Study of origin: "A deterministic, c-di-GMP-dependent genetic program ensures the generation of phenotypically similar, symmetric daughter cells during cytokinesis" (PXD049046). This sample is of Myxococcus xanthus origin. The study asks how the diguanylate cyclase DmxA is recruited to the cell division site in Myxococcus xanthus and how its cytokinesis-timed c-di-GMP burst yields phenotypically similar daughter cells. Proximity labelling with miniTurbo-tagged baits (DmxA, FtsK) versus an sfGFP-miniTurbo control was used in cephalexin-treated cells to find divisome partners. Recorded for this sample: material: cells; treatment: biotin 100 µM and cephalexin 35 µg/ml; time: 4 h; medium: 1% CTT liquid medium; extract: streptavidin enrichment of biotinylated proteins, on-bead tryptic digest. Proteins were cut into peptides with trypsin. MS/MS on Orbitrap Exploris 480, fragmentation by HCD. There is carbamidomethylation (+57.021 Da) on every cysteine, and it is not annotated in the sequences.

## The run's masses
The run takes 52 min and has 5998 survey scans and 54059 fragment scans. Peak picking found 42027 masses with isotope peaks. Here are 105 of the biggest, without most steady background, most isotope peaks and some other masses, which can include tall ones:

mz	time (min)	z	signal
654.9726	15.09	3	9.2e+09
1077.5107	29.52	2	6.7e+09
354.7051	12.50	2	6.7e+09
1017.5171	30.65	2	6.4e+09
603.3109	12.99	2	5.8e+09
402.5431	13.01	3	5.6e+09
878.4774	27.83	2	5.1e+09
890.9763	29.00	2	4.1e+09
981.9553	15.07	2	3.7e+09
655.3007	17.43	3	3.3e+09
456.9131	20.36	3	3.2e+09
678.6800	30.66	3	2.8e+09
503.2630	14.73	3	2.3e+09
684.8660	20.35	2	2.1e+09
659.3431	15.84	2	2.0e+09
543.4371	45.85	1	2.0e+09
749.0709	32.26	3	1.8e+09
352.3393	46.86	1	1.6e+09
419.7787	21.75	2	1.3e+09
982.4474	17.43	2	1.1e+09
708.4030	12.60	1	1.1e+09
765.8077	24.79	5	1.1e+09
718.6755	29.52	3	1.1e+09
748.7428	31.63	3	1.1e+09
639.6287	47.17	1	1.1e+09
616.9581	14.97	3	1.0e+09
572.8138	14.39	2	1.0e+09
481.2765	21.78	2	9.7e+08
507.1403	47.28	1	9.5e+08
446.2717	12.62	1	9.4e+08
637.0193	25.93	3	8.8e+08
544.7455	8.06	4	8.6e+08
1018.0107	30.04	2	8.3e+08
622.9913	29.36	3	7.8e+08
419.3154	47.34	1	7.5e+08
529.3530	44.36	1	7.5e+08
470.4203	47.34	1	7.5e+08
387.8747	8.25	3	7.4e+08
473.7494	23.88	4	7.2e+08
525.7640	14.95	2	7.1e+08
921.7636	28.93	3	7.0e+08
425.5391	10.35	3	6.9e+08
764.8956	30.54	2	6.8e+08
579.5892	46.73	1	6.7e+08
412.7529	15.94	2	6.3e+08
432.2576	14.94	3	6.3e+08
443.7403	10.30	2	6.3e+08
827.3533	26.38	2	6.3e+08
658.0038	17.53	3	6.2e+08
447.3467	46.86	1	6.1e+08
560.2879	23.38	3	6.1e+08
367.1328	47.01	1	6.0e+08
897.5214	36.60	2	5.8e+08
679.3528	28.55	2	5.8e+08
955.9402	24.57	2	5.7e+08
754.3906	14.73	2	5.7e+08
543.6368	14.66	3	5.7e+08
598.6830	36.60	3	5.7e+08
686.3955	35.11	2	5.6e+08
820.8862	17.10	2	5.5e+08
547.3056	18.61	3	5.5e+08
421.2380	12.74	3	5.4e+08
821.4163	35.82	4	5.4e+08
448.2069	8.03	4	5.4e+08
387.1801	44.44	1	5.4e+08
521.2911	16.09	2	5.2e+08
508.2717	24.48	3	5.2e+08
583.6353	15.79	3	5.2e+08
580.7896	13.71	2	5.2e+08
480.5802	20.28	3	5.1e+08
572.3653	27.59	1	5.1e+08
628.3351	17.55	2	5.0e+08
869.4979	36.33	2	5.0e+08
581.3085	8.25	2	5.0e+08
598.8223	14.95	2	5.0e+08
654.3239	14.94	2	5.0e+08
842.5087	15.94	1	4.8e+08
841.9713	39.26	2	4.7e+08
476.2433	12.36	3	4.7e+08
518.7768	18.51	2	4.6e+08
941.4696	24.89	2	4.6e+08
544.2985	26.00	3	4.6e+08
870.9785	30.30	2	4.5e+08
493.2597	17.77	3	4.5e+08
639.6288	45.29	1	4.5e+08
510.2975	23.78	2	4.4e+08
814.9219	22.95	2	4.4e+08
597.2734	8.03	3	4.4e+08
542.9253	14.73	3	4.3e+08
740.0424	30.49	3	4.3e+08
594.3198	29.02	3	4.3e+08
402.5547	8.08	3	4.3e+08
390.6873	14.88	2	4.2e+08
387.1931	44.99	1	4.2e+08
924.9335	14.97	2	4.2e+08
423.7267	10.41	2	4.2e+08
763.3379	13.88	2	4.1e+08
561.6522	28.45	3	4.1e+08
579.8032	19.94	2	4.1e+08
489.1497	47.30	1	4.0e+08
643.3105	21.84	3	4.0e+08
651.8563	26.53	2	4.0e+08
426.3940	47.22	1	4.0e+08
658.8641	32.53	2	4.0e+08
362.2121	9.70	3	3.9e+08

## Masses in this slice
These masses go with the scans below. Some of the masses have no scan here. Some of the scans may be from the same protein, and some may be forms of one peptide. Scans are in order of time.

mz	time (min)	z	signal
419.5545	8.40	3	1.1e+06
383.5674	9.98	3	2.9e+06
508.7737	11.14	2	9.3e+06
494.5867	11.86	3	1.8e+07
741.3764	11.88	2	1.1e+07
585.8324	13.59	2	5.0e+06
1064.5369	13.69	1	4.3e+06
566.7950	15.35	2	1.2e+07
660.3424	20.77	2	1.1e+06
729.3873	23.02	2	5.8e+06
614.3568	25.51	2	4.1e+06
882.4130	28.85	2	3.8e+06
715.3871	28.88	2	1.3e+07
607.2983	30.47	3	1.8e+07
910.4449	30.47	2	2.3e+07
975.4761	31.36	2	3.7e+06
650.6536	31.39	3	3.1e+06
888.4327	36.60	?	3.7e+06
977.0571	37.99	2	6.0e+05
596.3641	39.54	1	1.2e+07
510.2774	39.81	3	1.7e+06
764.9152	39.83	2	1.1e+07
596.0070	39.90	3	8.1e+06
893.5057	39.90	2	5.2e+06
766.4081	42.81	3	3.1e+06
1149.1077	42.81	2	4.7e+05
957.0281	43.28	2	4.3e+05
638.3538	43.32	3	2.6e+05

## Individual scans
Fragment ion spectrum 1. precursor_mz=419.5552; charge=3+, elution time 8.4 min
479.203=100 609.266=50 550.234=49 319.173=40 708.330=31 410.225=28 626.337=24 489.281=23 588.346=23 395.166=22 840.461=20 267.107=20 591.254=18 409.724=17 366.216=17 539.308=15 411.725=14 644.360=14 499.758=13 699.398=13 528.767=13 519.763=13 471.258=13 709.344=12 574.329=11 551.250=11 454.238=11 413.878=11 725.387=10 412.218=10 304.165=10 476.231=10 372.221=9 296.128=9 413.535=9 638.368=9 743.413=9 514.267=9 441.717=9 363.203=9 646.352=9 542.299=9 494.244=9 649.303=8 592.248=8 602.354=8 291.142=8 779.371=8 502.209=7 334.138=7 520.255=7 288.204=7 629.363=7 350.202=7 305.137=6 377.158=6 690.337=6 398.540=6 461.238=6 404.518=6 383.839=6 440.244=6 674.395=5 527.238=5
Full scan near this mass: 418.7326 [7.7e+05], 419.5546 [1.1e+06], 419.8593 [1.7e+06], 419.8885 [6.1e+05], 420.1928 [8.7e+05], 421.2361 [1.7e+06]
Top candidate: SLDTPNEKPAGK [80%]
Source protein: Frizzy aggregation protein FrzCD (frzCD, P43500), if the peptide is right
Peak assignments:
mz,ion
372.221,y4
629.363,y6
743.413,y7
840.461,y8
471.258,y9^2
528.767,y10^2
725.387,y7-18
363.203,y7-18^2
411.725,y8-18^2
412.218,y8-17^2
519.763,y10-18^2
520.255,y10-17^2
413.878,parent-17^3
Further peaks fit a co-eluting peptide: EHQVDVACSGR (3+), giving b2 267.107, y3 319.173, b3 395.166, y4 479.203, b5 609.266, b6 708.330, b7 779.371

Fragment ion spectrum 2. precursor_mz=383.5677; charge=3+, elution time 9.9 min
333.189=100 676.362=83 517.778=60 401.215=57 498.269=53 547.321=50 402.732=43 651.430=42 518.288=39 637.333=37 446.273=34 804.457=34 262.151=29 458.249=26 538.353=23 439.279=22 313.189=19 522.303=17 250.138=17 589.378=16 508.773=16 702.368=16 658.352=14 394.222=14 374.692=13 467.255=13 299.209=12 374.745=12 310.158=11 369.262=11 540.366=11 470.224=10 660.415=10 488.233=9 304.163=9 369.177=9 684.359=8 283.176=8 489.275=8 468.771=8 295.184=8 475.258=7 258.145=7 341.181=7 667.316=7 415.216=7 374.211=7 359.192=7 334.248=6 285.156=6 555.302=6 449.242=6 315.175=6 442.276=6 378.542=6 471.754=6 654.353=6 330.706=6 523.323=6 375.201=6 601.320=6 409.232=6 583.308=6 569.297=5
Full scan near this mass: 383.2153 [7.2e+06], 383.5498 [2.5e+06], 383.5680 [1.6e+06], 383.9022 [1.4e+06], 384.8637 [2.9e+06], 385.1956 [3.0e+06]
Top candidate: LVRPGKPPER [99%]
Source protein: Polyketide synthase (MXAN_4297, Q1D4F1)
Peak assignments:
mz,ion
304.163,y2
401.215,y3
498.269,y4
468.771,y8^2
369.262,b3
651.430,b6
374.745,b7^2
333.189,y6-18^2
283.176,internal PGK
439.279,internal RPGK
Further peaks fit a co-eluting peptide: LTEKETLASR (3+), giving y2 262.151, y4 446.273, y5 547.321, b5 601.320, y6 676.362, b6 702.368, y7 804.457

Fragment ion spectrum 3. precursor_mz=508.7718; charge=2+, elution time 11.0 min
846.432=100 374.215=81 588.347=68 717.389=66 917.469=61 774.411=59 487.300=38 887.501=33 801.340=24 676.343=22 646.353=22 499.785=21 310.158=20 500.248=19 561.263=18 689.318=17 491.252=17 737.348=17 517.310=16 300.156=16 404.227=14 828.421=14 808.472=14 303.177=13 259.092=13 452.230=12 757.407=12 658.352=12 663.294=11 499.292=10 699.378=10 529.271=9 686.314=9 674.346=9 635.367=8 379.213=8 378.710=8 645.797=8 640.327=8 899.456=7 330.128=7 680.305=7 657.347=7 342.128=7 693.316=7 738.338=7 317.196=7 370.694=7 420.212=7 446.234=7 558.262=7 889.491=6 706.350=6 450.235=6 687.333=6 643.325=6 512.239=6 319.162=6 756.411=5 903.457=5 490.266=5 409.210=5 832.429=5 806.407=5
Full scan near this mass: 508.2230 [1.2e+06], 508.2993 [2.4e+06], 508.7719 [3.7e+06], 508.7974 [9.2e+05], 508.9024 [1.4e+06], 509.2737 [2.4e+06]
Top candidate: VAEETLGAAR [99%]
Source protein: Frizzy aggregation protein FrzCD (frzCD, P43500)
Peak assignments:
mz,ion
317.196,y3
374.215,y4
487.300,y5
588.347,y6
717.389,y7
846.432,y8
917.469,y9
300.156,b3
643.325,b6
699.378,y7-18
828.421,y8-18
899.456,y9-18
450.235,y9-18^2
512.239,b5-18
259.092,internal EE
330.128,internal AEE
Further peaks fit a co-eluting peptide: KLQELGATR (2+), giving y4 404.227, y5 517.310, y6 646.353, y7 774.411, y8 887.501

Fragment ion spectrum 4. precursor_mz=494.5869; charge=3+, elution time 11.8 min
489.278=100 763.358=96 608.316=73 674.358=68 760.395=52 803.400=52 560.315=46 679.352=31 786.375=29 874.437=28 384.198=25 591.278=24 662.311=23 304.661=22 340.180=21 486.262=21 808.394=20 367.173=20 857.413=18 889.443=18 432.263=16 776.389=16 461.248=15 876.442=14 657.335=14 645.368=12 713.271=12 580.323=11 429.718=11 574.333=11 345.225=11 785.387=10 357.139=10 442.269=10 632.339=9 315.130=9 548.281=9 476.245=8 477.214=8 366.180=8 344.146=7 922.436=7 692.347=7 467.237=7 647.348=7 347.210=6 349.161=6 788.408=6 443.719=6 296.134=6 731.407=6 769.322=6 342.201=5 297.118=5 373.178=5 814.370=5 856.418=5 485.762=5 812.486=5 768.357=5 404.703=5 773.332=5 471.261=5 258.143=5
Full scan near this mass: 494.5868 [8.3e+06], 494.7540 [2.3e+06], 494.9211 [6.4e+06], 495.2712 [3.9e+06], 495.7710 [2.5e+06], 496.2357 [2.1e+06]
Top candidate: HASAQIAENAGSVAR [99%]
Source protein: Frizzy aggregation protein FrzCD (frzCD, P43500)
Peak assignments:
mz,ion
345.225,y3
489.278,y5
560.315,y6
674.358,y7
803.400,y8
874.437,y9
296.134,b3
367.173,b4
608.316,b6
304.661,b6^2
679.352,b7
340.180,b7^2
808.394,b8
404.703,b8^2
922.436,b9
657.335,y7-17
785.387,y8-18
786.375,y8-17
857.413,y9-17
349.161,b4-18
580.323,a6
258.143,internal SVA
297.118,internal AEN-18
315.130,internal AEN
Further peaks fit a co-eluting peptide: VEDALNATR (2+), giving b3 344.146, y4 461.248, y5 574.333, y6 645.368, y7 760.395, y8 889.443

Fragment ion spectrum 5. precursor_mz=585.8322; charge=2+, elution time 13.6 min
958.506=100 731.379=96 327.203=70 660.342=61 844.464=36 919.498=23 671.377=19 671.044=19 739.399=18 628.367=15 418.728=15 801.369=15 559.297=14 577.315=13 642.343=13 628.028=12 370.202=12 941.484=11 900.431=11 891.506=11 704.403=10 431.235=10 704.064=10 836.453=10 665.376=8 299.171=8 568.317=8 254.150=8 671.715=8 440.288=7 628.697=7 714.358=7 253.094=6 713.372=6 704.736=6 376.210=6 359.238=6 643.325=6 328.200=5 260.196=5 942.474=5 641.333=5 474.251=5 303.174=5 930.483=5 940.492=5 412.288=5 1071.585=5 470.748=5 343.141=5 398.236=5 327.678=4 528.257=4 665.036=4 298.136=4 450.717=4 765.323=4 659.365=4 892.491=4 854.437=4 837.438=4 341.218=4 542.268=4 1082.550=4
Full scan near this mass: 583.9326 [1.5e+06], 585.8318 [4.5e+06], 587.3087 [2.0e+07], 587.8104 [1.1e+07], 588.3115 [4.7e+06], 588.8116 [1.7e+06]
Top candidate: VINLATQQQR [99%]
Source protein: Frizzy aggregation protein FrzCD (frzCD, P43500)
Peak assignments:
mz,ion
303.174,y2
431.235,y3
559.297,y4
660.342,y5
731.379,y6
844.464,y7
958.506,y8
1071.585,y9
327.203,b3
440.288,b4
542.268,y4-17
713.372,y6-18
714.358,y6-17
940.492,y8-18
941.484,y8-17
470.748,y8-18^2
577.315,parent-17^2
299.171,internal NLA
341.218,internal INL

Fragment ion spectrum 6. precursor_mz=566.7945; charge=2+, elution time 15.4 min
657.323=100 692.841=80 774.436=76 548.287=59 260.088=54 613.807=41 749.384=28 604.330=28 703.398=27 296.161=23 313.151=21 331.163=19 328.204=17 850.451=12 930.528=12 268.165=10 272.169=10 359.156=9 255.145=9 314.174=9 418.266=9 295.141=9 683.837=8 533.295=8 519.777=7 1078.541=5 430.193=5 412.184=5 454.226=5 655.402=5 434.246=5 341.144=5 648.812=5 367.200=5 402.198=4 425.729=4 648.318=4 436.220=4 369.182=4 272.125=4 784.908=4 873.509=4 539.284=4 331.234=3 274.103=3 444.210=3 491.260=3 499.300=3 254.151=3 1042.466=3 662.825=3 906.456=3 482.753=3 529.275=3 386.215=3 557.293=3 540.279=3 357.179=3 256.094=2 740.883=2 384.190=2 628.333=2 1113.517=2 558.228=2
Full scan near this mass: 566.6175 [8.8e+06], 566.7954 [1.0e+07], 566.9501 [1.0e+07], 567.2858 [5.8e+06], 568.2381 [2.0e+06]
Top candidate: SDGVAVADSIAK [99%]
Source protein: Frizzy aggregation protein FrzCD (frzCD, P43500)
Peak assignments:
mz,ion
331.234,y3
418.266,y4
533.295,y5
604.330,y6
703.398,y7
774.436,y8
873.509,y9
930.528,y10
260.088,b3
359.156,b4
430.193,b5
341.144,b4-18
412.184,b5-18
331.163,a4
402.198,a5
256.094,internal ADS-18
272.125,internal DGV
274.103,internal ADS
357.179,internal AVAD
Further peaks fit a co-eluting peptide: EALASMGGNPDRINPR (3+), giving y2 272.169, b3 314.174, y3 386.215, y4 499.300, y5 655.402

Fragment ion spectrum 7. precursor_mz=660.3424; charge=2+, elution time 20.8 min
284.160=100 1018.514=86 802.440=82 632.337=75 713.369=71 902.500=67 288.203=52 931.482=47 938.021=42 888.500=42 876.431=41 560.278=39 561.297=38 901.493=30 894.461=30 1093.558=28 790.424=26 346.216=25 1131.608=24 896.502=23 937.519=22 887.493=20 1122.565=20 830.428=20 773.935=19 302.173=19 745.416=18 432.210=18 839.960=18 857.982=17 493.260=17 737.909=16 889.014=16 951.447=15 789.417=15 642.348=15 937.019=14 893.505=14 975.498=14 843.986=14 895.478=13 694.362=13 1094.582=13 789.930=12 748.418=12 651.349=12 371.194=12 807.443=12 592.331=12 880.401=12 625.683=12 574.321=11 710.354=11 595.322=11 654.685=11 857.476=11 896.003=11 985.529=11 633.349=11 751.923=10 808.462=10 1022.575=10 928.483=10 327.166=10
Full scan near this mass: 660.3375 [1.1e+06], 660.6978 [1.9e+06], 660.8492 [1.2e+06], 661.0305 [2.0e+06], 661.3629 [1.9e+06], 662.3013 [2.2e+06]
Top candidate: TSLSEGLASADLR [99%]
Source protein: Polyketide synthase (MXAN_4297, Q1D4F1)
Peak assignments:
mz,ion
288.203,y2
561.297,y5
632.337,y6
745.416,y7
802.440,y8
931.482,y9
1018.514,y10
1131.608,y11
302.173,b3
284.160,b3-18
371.194,b4-18

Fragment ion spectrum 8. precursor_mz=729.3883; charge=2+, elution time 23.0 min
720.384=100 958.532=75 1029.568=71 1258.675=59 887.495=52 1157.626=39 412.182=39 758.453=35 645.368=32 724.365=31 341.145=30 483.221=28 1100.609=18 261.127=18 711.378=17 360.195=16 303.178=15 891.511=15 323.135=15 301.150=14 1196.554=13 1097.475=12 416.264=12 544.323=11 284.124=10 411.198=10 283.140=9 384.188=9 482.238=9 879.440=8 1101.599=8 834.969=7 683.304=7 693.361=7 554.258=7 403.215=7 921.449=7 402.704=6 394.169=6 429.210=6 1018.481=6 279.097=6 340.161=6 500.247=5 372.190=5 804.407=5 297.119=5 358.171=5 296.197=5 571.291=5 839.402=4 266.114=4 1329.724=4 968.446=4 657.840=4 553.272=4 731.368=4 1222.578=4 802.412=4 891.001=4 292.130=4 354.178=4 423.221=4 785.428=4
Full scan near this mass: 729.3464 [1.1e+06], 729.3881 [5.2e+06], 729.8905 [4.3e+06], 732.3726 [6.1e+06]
Top candidate: QATGAAAELTQLAGR [99%]
Source protein: Frizzy aggregation protein FrzCD (frzCD, P43500)
Peak assignments:
mz,ion
303.178,y3
416.264,y4
544.323,y5
645.368,y6
758.453,y7
887.495,y8
958.532,y9
1029.568,y10
1100.609,y11
1157.626,y12
1258.675,y13
1329.724,y14
301.150,b3
358.171,b4
429.210,b5
500.247,b6
571.291,b7
283.140,b3-18
284.124,b3-17
340.161,b4-18
341.145,b4-17
411.198,b5-18
412.182,b5-17
482.238,b6-18
483.221,b6-17
553.272,b7-18
554.258,b7-17
683.304,b8-17
720.384,parent-18^2
Further peaks fit a co-eluting peptide: M(+15.99)LVEEDPGFFEK (2+), giving b2 261.127, b3 360.195, y3 423.221, y6 724.365, y9 1097.475, y10 1196.554

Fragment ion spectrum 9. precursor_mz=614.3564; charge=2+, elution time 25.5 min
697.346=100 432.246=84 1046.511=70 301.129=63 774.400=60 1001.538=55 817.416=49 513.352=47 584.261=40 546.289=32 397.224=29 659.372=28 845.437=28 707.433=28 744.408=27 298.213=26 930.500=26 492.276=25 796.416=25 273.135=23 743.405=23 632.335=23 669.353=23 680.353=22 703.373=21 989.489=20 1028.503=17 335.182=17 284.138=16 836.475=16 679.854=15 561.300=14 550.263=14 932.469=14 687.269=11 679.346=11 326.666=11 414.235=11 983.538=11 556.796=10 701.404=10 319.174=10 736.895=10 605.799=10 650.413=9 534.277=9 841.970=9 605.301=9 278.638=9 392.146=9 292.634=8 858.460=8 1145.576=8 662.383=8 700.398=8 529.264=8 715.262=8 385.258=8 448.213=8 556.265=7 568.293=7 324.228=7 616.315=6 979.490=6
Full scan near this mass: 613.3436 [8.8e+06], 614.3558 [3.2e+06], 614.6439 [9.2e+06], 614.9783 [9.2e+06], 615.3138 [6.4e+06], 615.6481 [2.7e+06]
Top candidate: LLALNAALEGSR [99%]
Source protein: Frizzy aggregation protein FrzCD (frzCD, P43500)
Peak assignments:
mz,ion
319.174,y3
448.213,y4
561.300,y5
632.335,y6
703.373,y7
817.416,y8
930.500,y9
1001.538,y10
298.213,b3

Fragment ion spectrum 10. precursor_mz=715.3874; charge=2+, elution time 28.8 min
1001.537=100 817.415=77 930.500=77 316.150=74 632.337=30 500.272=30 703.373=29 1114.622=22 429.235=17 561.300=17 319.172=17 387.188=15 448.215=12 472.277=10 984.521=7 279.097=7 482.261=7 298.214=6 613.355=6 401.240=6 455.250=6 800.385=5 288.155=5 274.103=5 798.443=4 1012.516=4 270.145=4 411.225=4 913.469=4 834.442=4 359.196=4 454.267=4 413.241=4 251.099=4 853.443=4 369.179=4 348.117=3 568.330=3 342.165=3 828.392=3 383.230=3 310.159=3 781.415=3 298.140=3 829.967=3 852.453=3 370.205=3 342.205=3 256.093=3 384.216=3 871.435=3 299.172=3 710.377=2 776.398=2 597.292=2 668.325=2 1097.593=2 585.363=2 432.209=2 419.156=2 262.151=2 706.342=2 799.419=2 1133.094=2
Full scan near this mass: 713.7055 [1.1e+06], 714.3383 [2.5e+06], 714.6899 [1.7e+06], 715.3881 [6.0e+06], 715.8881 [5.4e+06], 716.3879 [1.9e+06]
Relative to scan 9, the neutral mass is about 202.06 Da heavier. Shared peaks include scan 9's y3, y4, y5, y6, y7, y8, y9 and y10. Shifted by that mass: that scan's b3 to 500.272 (b5 here).
Top candidate: SDLLALNAALEGSR [99%]
Source protein: Frizzy aggregation protein FrzCD (frzCD, P43500)
Peak assignments:
mz,ion
262.151,y2
319.172,y3
448.215,y4
561.300,y5
632.337,y6
703.373,y7
817.415,y8
930.500,y9
1001.537,y10
1114.622,y11
316.150,b3
429.235,b4
500.272,b5
613.355,b6
798.443,b8
800.385,y8-17
913.469,y9-17
1097.593,y11-17
298.140,b3-18
411.225,b4-18
482.261,b5-18
710.377,b7-17
781.415,b8-17
852.453,b9-17
288.155,a3
401.240,a4
472.277,a5
585.363,a6
256.093,internal EGS-18
274.103,internal EGS
298.214,internal LLA
299.172,internal ALN
342.205,internal DLL
387.188,internal LEGS
413.241,internal DLLA

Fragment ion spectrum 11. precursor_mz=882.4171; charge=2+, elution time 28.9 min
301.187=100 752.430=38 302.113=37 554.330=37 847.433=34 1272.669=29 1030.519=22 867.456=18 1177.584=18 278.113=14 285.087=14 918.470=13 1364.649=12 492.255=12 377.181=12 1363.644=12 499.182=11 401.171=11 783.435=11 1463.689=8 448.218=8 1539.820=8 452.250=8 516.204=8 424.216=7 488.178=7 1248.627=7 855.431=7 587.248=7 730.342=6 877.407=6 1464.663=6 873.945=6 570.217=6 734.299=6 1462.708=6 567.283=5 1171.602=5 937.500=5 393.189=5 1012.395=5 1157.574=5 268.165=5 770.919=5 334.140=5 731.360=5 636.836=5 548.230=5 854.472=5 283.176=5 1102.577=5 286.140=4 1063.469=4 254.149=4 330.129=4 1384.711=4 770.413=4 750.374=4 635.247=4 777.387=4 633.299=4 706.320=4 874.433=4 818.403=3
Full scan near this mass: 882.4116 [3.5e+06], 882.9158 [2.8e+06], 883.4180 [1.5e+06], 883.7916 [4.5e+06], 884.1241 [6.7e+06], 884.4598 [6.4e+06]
Top candidate: WDVDAFYDPTPGVPGK [99%]
Source protein: Polyketide synthase (MXAN_4297, Q1D4F1)
Peak assignments:
mz,ion
301.187,y3
554.330,y6
752.430,y8
867.456,y9
1030.519,y10
1177.584,y11
1248.627,y12
1363.644,y13
1462.708,y14
302.113,b2
516.204,b4
587.248,b5
1012.395,b8
283.176,y3-18
254.149,internal PGV
286.140,internal VDA
330.129,internal DVD
334.140,internal DAF
452.250,internal PTPGV
1364.649,y13 M+1

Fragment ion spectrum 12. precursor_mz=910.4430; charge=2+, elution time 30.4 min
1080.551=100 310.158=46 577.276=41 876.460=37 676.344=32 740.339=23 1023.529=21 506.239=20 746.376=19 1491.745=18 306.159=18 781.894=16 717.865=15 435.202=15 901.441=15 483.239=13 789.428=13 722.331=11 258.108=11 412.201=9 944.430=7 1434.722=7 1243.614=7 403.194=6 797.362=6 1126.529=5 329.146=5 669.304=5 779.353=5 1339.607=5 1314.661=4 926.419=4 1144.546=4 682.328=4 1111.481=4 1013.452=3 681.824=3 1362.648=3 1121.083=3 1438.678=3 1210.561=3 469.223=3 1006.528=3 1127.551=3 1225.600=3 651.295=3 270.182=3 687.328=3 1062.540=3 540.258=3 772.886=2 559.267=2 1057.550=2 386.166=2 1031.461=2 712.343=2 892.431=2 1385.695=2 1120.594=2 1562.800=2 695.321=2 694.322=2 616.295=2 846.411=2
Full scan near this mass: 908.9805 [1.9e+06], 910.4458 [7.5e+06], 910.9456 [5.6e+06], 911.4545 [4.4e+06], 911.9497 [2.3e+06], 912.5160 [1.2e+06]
Top candidate: AGEAGK(+226.08)GFSIVAAEMR [90%]
Source protein: Frizzy aggregation protein FrzCD (frzCD, P43500)
Peak assignments:
mz,ion
306.159,y2
435.202,y3
506.239,y4
577.276,y5
676.344,y6
789.428,y7
876.460,y8
1023.529,y9
1080.551,y10
1434.722,y11
717.865,y11^2
1491.745,y12
746.376,y12^2
781.894,y13^2
846.411,y14^2
258.108,b3
329.146,b4
386.166,b5
740.339,b6
797.362,b7
944.430,b8
1031.461,b9
1144.546,b10
1243.614,b11
1314.661,b12
1385.695,b13
559.267,y5-18
1062.540,y10-18
772.886,y13-18^2
722.331,b6-18
779.353,b7-18
926.419,b8-18
1013.452,b9-18
1126.529,b10-18
1225.600,b11-18
712.343,a6
901.441,parent-18^2
412.201,internal GK(+226.08)
469.223,internal GK(+226.08)G
483.239,internal AGK(+226.08)
540.258,internal AGK(+226.08)G
616.295,internal GK(+226.08)GF

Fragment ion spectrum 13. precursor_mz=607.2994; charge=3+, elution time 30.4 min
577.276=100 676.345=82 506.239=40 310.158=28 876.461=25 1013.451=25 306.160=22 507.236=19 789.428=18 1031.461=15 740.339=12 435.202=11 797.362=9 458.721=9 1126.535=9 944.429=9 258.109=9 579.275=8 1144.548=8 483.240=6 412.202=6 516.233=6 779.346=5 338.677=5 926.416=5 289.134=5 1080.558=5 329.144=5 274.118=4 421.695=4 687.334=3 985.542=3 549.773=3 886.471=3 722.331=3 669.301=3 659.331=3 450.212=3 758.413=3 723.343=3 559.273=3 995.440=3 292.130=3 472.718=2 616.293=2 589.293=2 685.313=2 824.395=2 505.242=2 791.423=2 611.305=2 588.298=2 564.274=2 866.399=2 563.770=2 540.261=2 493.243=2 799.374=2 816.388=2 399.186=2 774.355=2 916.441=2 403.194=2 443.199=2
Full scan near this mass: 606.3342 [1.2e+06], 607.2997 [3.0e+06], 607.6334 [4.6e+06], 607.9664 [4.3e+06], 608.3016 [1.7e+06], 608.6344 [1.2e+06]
Same neutral mass as scan 12, at another charge and at about the same time. Recurring here: scan 12's y2, y3, y4, y5, y6, y7, y8 and y10.
Top candidate: AGEAGK(+226.08)GFSIVAAEMR [90%]
Source protein: Frizzy aggregation protein FrzCD (frzCD, P43500)
Peak assignments:
mz,ion
306.160,y2
435.202,y3
506.239,y4
577.276,y5
676.345,y6
338.677,y6^2
789.428,y7
876.461,y8
1080.558,y10
258.109,b3
329.144,b4
740.339,b6
797.362,b7
399.186,b7^2
944.429,b8
472.718,b8^2
1031.461,b9
516.233,b9^2
1144.548,b10
289.134,y2-17
722.331,b6-18
779.346,b7-18
926.416,b8-18
1013.451,b9-18
1126.535,b10-18
563.770,b10-18^2
916.441,a8
274.118,internal GFS-18
292.130,internal GFS
412.202,internal GK(+226.08)
483.240,internal AGK(+226.08)
540.261,internal AGK(+226.08)G
559.273,internal K(+226.08)GF
616.293,internal GK(+226.08)GF
564.274,b10-18^2 M+1

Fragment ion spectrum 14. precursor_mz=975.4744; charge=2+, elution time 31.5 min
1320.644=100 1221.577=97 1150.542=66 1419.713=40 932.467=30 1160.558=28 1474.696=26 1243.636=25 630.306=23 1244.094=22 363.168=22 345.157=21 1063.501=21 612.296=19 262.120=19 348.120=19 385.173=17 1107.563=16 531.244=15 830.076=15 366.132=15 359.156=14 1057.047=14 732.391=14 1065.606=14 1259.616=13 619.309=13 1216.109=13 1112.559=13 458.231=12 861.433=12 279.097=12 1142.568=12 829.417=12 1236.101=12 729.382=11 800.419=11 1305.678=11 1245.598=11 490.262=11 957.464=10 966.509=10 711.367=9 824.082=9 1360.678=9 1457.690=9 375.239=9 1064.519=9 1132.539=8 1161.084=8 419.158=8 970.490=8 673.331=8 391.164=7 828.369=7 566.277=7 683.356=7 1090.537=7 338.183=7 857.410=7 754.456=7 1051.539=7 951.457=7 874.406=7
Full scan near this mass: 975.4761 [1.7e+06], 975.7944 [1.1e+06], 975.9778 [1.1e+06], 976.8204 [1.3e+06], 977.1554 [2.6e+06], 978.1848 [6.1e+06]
Top candidate: TATEQVVASMAEIEDVTR [99%]
Source protein: Frizzy aggregation protein FrzCD (frzCD, P43500)
Peak assignments:
mz,ion
375.239,y3
490.262,y4
619.309,y5
732.391,y6
861.433,y7
932.467,y8
1063.501,y9
1150.542,y10
1221.577,y11
1320.644,y12
1419.713,y13
531.244,b5
630.306,b6
729.382,b7
800.419,b8
1132.539,y10-18
385.173,b4-18
612.296,b6-18
711.367,b7-18
359.156,internal TEQ
419.158,internal SMAE

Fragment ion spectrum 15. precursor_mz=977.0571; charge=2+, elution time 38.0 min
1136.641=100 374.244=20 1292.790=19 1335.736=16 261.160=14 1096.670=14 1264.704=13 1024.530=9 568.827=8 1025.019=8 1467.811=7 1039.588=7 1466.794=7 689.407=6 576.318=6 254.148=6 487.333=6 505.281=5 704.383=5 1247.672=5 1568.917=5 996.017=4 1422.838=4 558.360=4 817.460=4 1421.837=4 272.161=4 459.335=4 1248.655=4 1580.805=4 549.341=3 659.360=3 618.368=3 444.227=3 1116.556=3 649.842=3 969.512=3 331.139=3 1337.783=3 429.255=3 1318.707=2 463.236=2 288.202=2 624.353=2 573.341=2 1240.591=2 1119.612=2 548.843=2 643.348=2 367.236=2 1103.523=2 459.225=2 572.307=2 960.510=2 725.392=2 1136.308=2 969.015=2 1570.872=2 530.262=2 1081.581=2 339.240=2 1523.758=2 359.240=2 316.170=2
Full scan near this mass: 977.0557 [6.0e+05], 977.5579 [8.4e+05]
Top candidate: LFLLMAQPPQENVLALR [99%]
Source protein: Polyketide synthase (MXAN_4297, Q1D4F1)
Peak assignments:
mz,ion
288.202,y2
359.240,y3
1039.588,y9
1136.641,y10
568.827,y10^2
1264.704,y11
1335.736,y12
1466.794,y13
261.160,b2
374.244,b3
487.333,b4
618.368,b5
689.407,b6
817.460,b7
1119.612,y10-17
1247.672,y11-17
1318.707,y12-17
659.360,y12-18^2
459.335,a4
316.170,internal LMA
429.255,internal LLMA
444.227,internal LMAQ
505.281,internal FLLM

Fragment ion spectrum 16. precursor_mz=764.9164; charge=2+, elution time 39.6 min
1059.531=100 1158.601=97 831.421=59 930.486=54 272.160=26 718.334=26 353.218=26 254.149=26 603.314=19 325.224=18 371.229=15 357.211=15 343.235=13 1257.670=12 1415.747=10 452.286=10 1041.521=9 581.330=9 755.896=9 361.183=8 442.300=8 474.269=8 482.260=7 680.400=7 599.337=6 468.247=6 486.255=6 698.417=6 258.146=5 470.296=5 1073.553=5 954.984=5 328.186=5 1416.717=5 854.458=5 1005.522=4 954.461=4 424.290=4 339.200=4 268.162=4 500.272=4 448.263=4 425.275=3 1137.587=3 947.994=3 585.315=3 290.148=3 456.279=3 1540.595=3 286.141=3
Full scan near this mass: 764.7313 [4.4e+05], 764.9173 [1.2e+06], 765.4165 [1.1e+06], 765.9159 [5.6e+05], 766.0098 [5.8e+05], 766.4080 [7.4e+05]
Top candidate: IGTVVEVIDEIADR [99%]
Source protein: Frizzy aggregation protein FrzCD (frzCD, P43500)
Peak assignments:
mz,ion
290.148,y2
361.183,y3
474.269,y4
603.314,y5
718.334,y6
831.421,y7
930.486,y8
1059.531,y9
1158.601,y10
1257.670,y11
1415.747,y13
272.160,b3
371.229,b4
470.296,b5
599.337,b6
698.417,b7
1041.521,y9-18
254.149,b3-18
353.218,b4-18
452.286,b5-18
581.330,b6-18
680.400,b7-18
343.235,a4
442.300,a5
258.146,internal GTV
328.186,internal VVE
357.211,internal GTVV

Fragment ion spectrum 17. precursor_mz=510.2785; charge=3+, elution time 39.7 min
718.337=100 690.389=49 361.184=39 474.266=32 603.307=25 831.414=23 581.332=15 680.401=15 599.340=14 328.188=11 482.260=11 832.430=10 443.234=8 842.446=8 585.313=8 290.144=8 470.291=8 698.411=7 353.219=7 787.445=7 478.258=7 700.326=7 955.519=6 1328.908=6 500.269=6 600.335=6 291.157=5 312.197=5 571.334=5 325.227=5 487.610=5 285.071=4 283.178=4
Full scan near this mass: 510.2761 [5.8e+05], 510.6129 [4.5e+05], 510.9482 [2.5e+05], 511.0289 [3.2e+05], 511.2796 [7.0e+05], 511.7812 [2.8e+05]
Same neutral mass as scan 16, at another charge and at about the same time. Shared peaks include scan 16's b6, b7, y2, y3, y4, y5, y6 and y7.
Top candidate: IGTVVEVIDEIADR [99%]
Source protein: Frizzy aggregation protein FrzCD (frzCD, P43500)
Peak assignments:
mz,ion
290.144,y2
361.184,y3
474.266,y4
603.307,y5
718.337,y6
831.414,y7
470.291,b5
599.340,b6
698.411,b7
700.326,y6-18
353.219,b4-18
581.332,b6-18
680.401,b7-18
328.188,internal VVE

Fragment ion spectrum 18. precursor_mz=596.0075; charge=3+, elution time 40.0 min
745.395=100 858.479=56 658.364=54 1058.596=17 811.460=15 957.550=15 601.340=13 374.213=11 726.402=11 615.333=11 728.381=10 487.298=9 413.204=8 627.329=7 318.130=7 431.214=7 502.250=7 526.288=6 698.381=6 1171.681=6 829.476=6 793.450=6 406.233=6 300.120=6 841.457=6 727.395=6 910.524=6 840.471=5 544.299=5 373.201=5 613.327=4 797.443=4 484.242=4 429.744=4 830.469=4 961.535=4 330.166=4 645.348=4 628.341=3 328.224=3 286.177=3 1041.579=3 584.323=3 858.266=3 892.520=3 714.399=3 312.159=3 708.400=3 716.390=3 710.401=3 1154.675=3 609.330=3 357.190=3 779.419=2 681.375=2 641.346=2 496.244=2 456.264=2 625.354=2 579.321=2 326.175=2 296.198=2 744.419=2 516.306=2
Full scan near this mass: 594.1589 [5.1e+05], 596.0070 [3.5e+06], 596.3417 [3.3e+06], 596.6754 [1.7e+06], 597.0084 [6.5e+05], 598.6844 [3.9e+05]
Top candidate: AITDTLLTVLSGNLQAR [99%]
Source protein: Frizzy aggregation protein FrzCD (frzCD, P43500)
Peak assignments:
mz,ion
374.213,y3
487.298,y4
601.340,y5
658.364,y6
745.395,y7
373.201,y7^2
858.479,y8
429.744,y8^2
957.550,y9
1058.596,y10
1171.681,y11
286.177,b3
502.250,b5
615.333,b6
357.190,y3-17
840.471,y8-18
841.457,y8-17
484.242,b5-18
811.460,b8-18
910.524,b9-18
300.120,internal TDT-18
318.130,internal TDT
328.224,internal TLL
330.166,internal ITD
431.214,internal ITDT

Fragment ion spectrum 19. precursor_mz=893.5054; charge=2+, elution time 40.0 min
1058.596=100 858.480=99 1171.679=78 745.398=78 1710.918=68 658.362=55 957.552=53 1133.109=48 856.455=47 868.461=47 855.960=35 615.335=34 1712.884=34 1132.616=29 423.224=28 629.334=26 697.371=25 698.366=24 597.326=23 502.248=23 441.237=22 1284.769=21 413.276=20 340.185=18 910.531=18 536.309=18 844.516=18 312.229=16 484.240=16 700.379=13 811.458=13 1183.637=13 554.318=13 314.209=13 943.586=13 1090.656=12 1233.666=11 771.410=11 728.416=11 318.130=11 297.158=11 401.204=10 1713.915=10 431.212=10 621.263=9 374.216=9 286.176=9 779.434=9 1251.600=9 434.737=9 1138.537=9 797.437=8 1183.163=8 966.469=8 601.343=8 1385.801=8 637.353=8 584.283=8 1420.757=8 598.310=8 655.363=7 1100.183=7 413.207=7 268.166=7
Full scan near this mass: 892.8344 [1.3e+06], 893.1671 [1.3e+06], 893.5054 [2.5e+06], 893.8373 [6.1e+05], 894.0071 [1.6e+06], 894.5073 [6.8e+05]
The same neutral mass as scan 18, in a different charge state and at about the same time. The peaks in common include scan 18's y3, y5, y6, y7, y8, y9, y10 and y11.
Top candidate: AITDTLLTVLSGNLQAR [99%]
Source protein: Frizzy aggregation protein FrzCD (frzCD, P43500)
Peak assignments:
mz,ion
374.216,y3
601.343,y5
658.362,y6
745.398,y7
858.480,y8
957.552,y9
1058.596,y10
1171.679,y11
1284.769,y12
1385.801,y13
286.176,b3
401.204,b4
502.248,b5
615.335,b6
728.416,b7
268.166,b3-18
484.240,b5-18
597.326,b6-18
811.458,b8-18
910.531,b9-18
314.209,internal LTV
318.130,internal TDT
431.212,internal ITDT

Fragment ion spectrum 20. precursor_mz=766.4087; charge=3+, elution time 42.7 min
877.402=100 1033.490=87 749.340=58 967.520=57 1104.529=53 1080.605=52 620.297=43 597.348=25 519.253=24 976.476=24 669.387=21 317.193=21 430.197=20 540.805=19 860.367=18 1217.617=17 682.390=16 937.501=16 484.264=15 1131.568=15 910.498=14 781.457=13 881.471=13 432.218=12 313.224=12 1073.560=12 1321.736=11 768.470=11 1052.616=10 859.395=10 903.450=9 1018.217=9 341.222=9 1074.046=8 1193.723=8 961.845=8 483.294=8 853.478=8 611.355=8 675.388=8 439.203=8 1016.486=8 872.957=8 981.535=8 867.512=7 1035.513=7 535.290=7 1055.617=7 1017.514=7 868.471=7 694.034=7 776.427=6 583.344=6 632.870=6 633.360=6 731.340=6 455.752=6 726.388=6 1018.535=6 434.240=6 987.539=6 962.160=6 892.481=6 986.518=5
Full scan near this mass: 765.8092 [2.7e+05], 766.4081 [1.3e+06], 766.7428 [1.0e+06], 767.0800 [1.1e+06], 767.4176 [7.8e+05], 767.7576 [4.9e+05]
Top candidate: LGAVAAQAVEGILAGVQETSDAAR [99%]
Source protein: Frizzy aggregation protein FrzCD (frzCD, P43500)
Peak assignments:
mz,ion
317.193,y3
432.218,y4
519.253,y5
620.297,y6
749.340,y7
877.402,y8
439.203,y8^2
976.476,y9
1033.490,y10
1104.529,y11
1217.617,y12
341.222,b4
483.294,b6
611.355,b7
682.390,b8
781.457,b9
910.498,b10
967.520,b11
1080.605,b12
1321.736,b15
731.340,y7-18
859.395,y8-18
860.367,y8-17
430.197,y8-18^2
892.481,b10-18
313.224,a4
1052.616,a12

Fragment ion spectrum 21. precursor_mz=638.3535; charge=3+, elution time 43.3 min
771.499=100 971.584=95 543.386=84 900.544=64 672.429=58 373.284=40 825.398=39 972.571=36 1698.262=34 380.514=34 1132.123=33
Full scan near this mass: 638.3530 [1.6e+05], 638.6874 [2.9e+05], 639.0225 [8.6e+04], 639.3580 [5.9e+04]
Top candidate: ILDEDGTVVAEVEGLLLK [90%]
Source protein: Polyketide synthase (MXAN_4297, Q1D4F1)
Peak assignments:
mz,ion
373.284,y3
543.386,y5
672.429,y6
771.499,y7
900.544,y8
971.584,y9
825.398,b8-18

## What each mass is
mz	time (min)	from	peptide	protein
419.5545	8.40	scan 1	SLDTPNEKPAGK (uncertain)	frzCD, if the peptide is right
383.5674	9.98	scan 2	LVRPGKPPER	Polyketide synthase (Q1D4F1)
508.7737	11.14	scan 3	VAEETLGAAR	frzCD
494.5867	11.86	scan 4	HASAQIAENAGSVAR	frzCD
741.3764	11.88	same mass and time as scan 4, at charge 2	HASAQIAENAGSVAR	frzCD
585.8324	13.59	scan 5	VINLATQQQR	frzCD
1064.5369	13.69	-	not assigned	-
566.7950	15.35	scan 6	SDGVAVADSIAK	frzCD
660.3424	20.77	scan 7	TSLSEGLASADLR	Polyketide synthase (Q1D4F1)
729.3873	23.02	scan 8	QATGAAAELTQLAGR	frzCD
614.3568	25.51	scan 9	LLALNAALEGSR	frzCD
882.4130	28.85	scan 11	WDVDAFYDPTPGVPGK	Polyketide synthase (Q1D4F1)
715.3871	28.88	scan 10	SDLLALNAALEGSR	frzCD
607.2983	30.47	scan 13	AGEAGK(+226.08)GFSIVAAEMR	frzCD
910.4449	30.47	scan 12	AGEAGK(+226.08)GFSIVAAEMR	frzCD
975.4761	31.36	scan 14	TATEQVVASMAEIEDVTR	frzCD
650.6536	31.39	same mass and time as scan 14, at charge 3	TATEQVVASMAEIEDVTR	frzCD
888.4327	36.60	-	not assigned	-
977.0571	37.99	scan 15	LFLLMAQPPQENVLALR	Polyketide synthase (Q1D4F1)
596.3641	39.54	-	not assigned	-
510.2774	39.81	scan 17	IGTVVEVIDEIADR	frzCD
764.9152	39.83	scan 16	IGTVVEVIDEIADR	frzCD
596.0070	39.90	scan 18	AITDTLLTVLSGNLQAR	frzCD
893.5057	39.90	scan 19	AITDTLLTVLSGNLQAR	frzCD
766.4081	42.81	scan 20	LGAVAAQAVEGILAGVQETSDAAR	frzCD
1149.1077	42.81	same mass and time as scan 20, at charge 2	LGAVAAQAVEGILAGVQETSDAAR	frzCD
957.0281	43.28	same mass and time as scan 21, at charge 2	ILDEDGTVVAEVEGLLLK	Polyketide synthase (Q1D4F1)
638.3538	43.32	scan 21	ILDEDGTVVAEVEGLLLK	Polyketide synthase (Q1D4F1)

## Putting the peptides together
- Scans 2, 7, 11, 15 and 21: 5 peptides of Polyketide synthase (MXAN_4297, Q1D4F1). These scans cover residues 73-88, 1178-1208, 1413-1429 and 1438-1447 of its 1829 residues.
- Scans 3, 4, 5, 6, 8, 9, 10, 12, 13, 14, 16, 17, 18, 19 and 20: 12 peptides of Frizzy aggregation protein FrzCD (frzCD, P43500). These scans cover residues 38-54, 185-209, 227-238, 246-289, 333-384 and 392-406 of its 417 residues. Scan 1 may belong here too.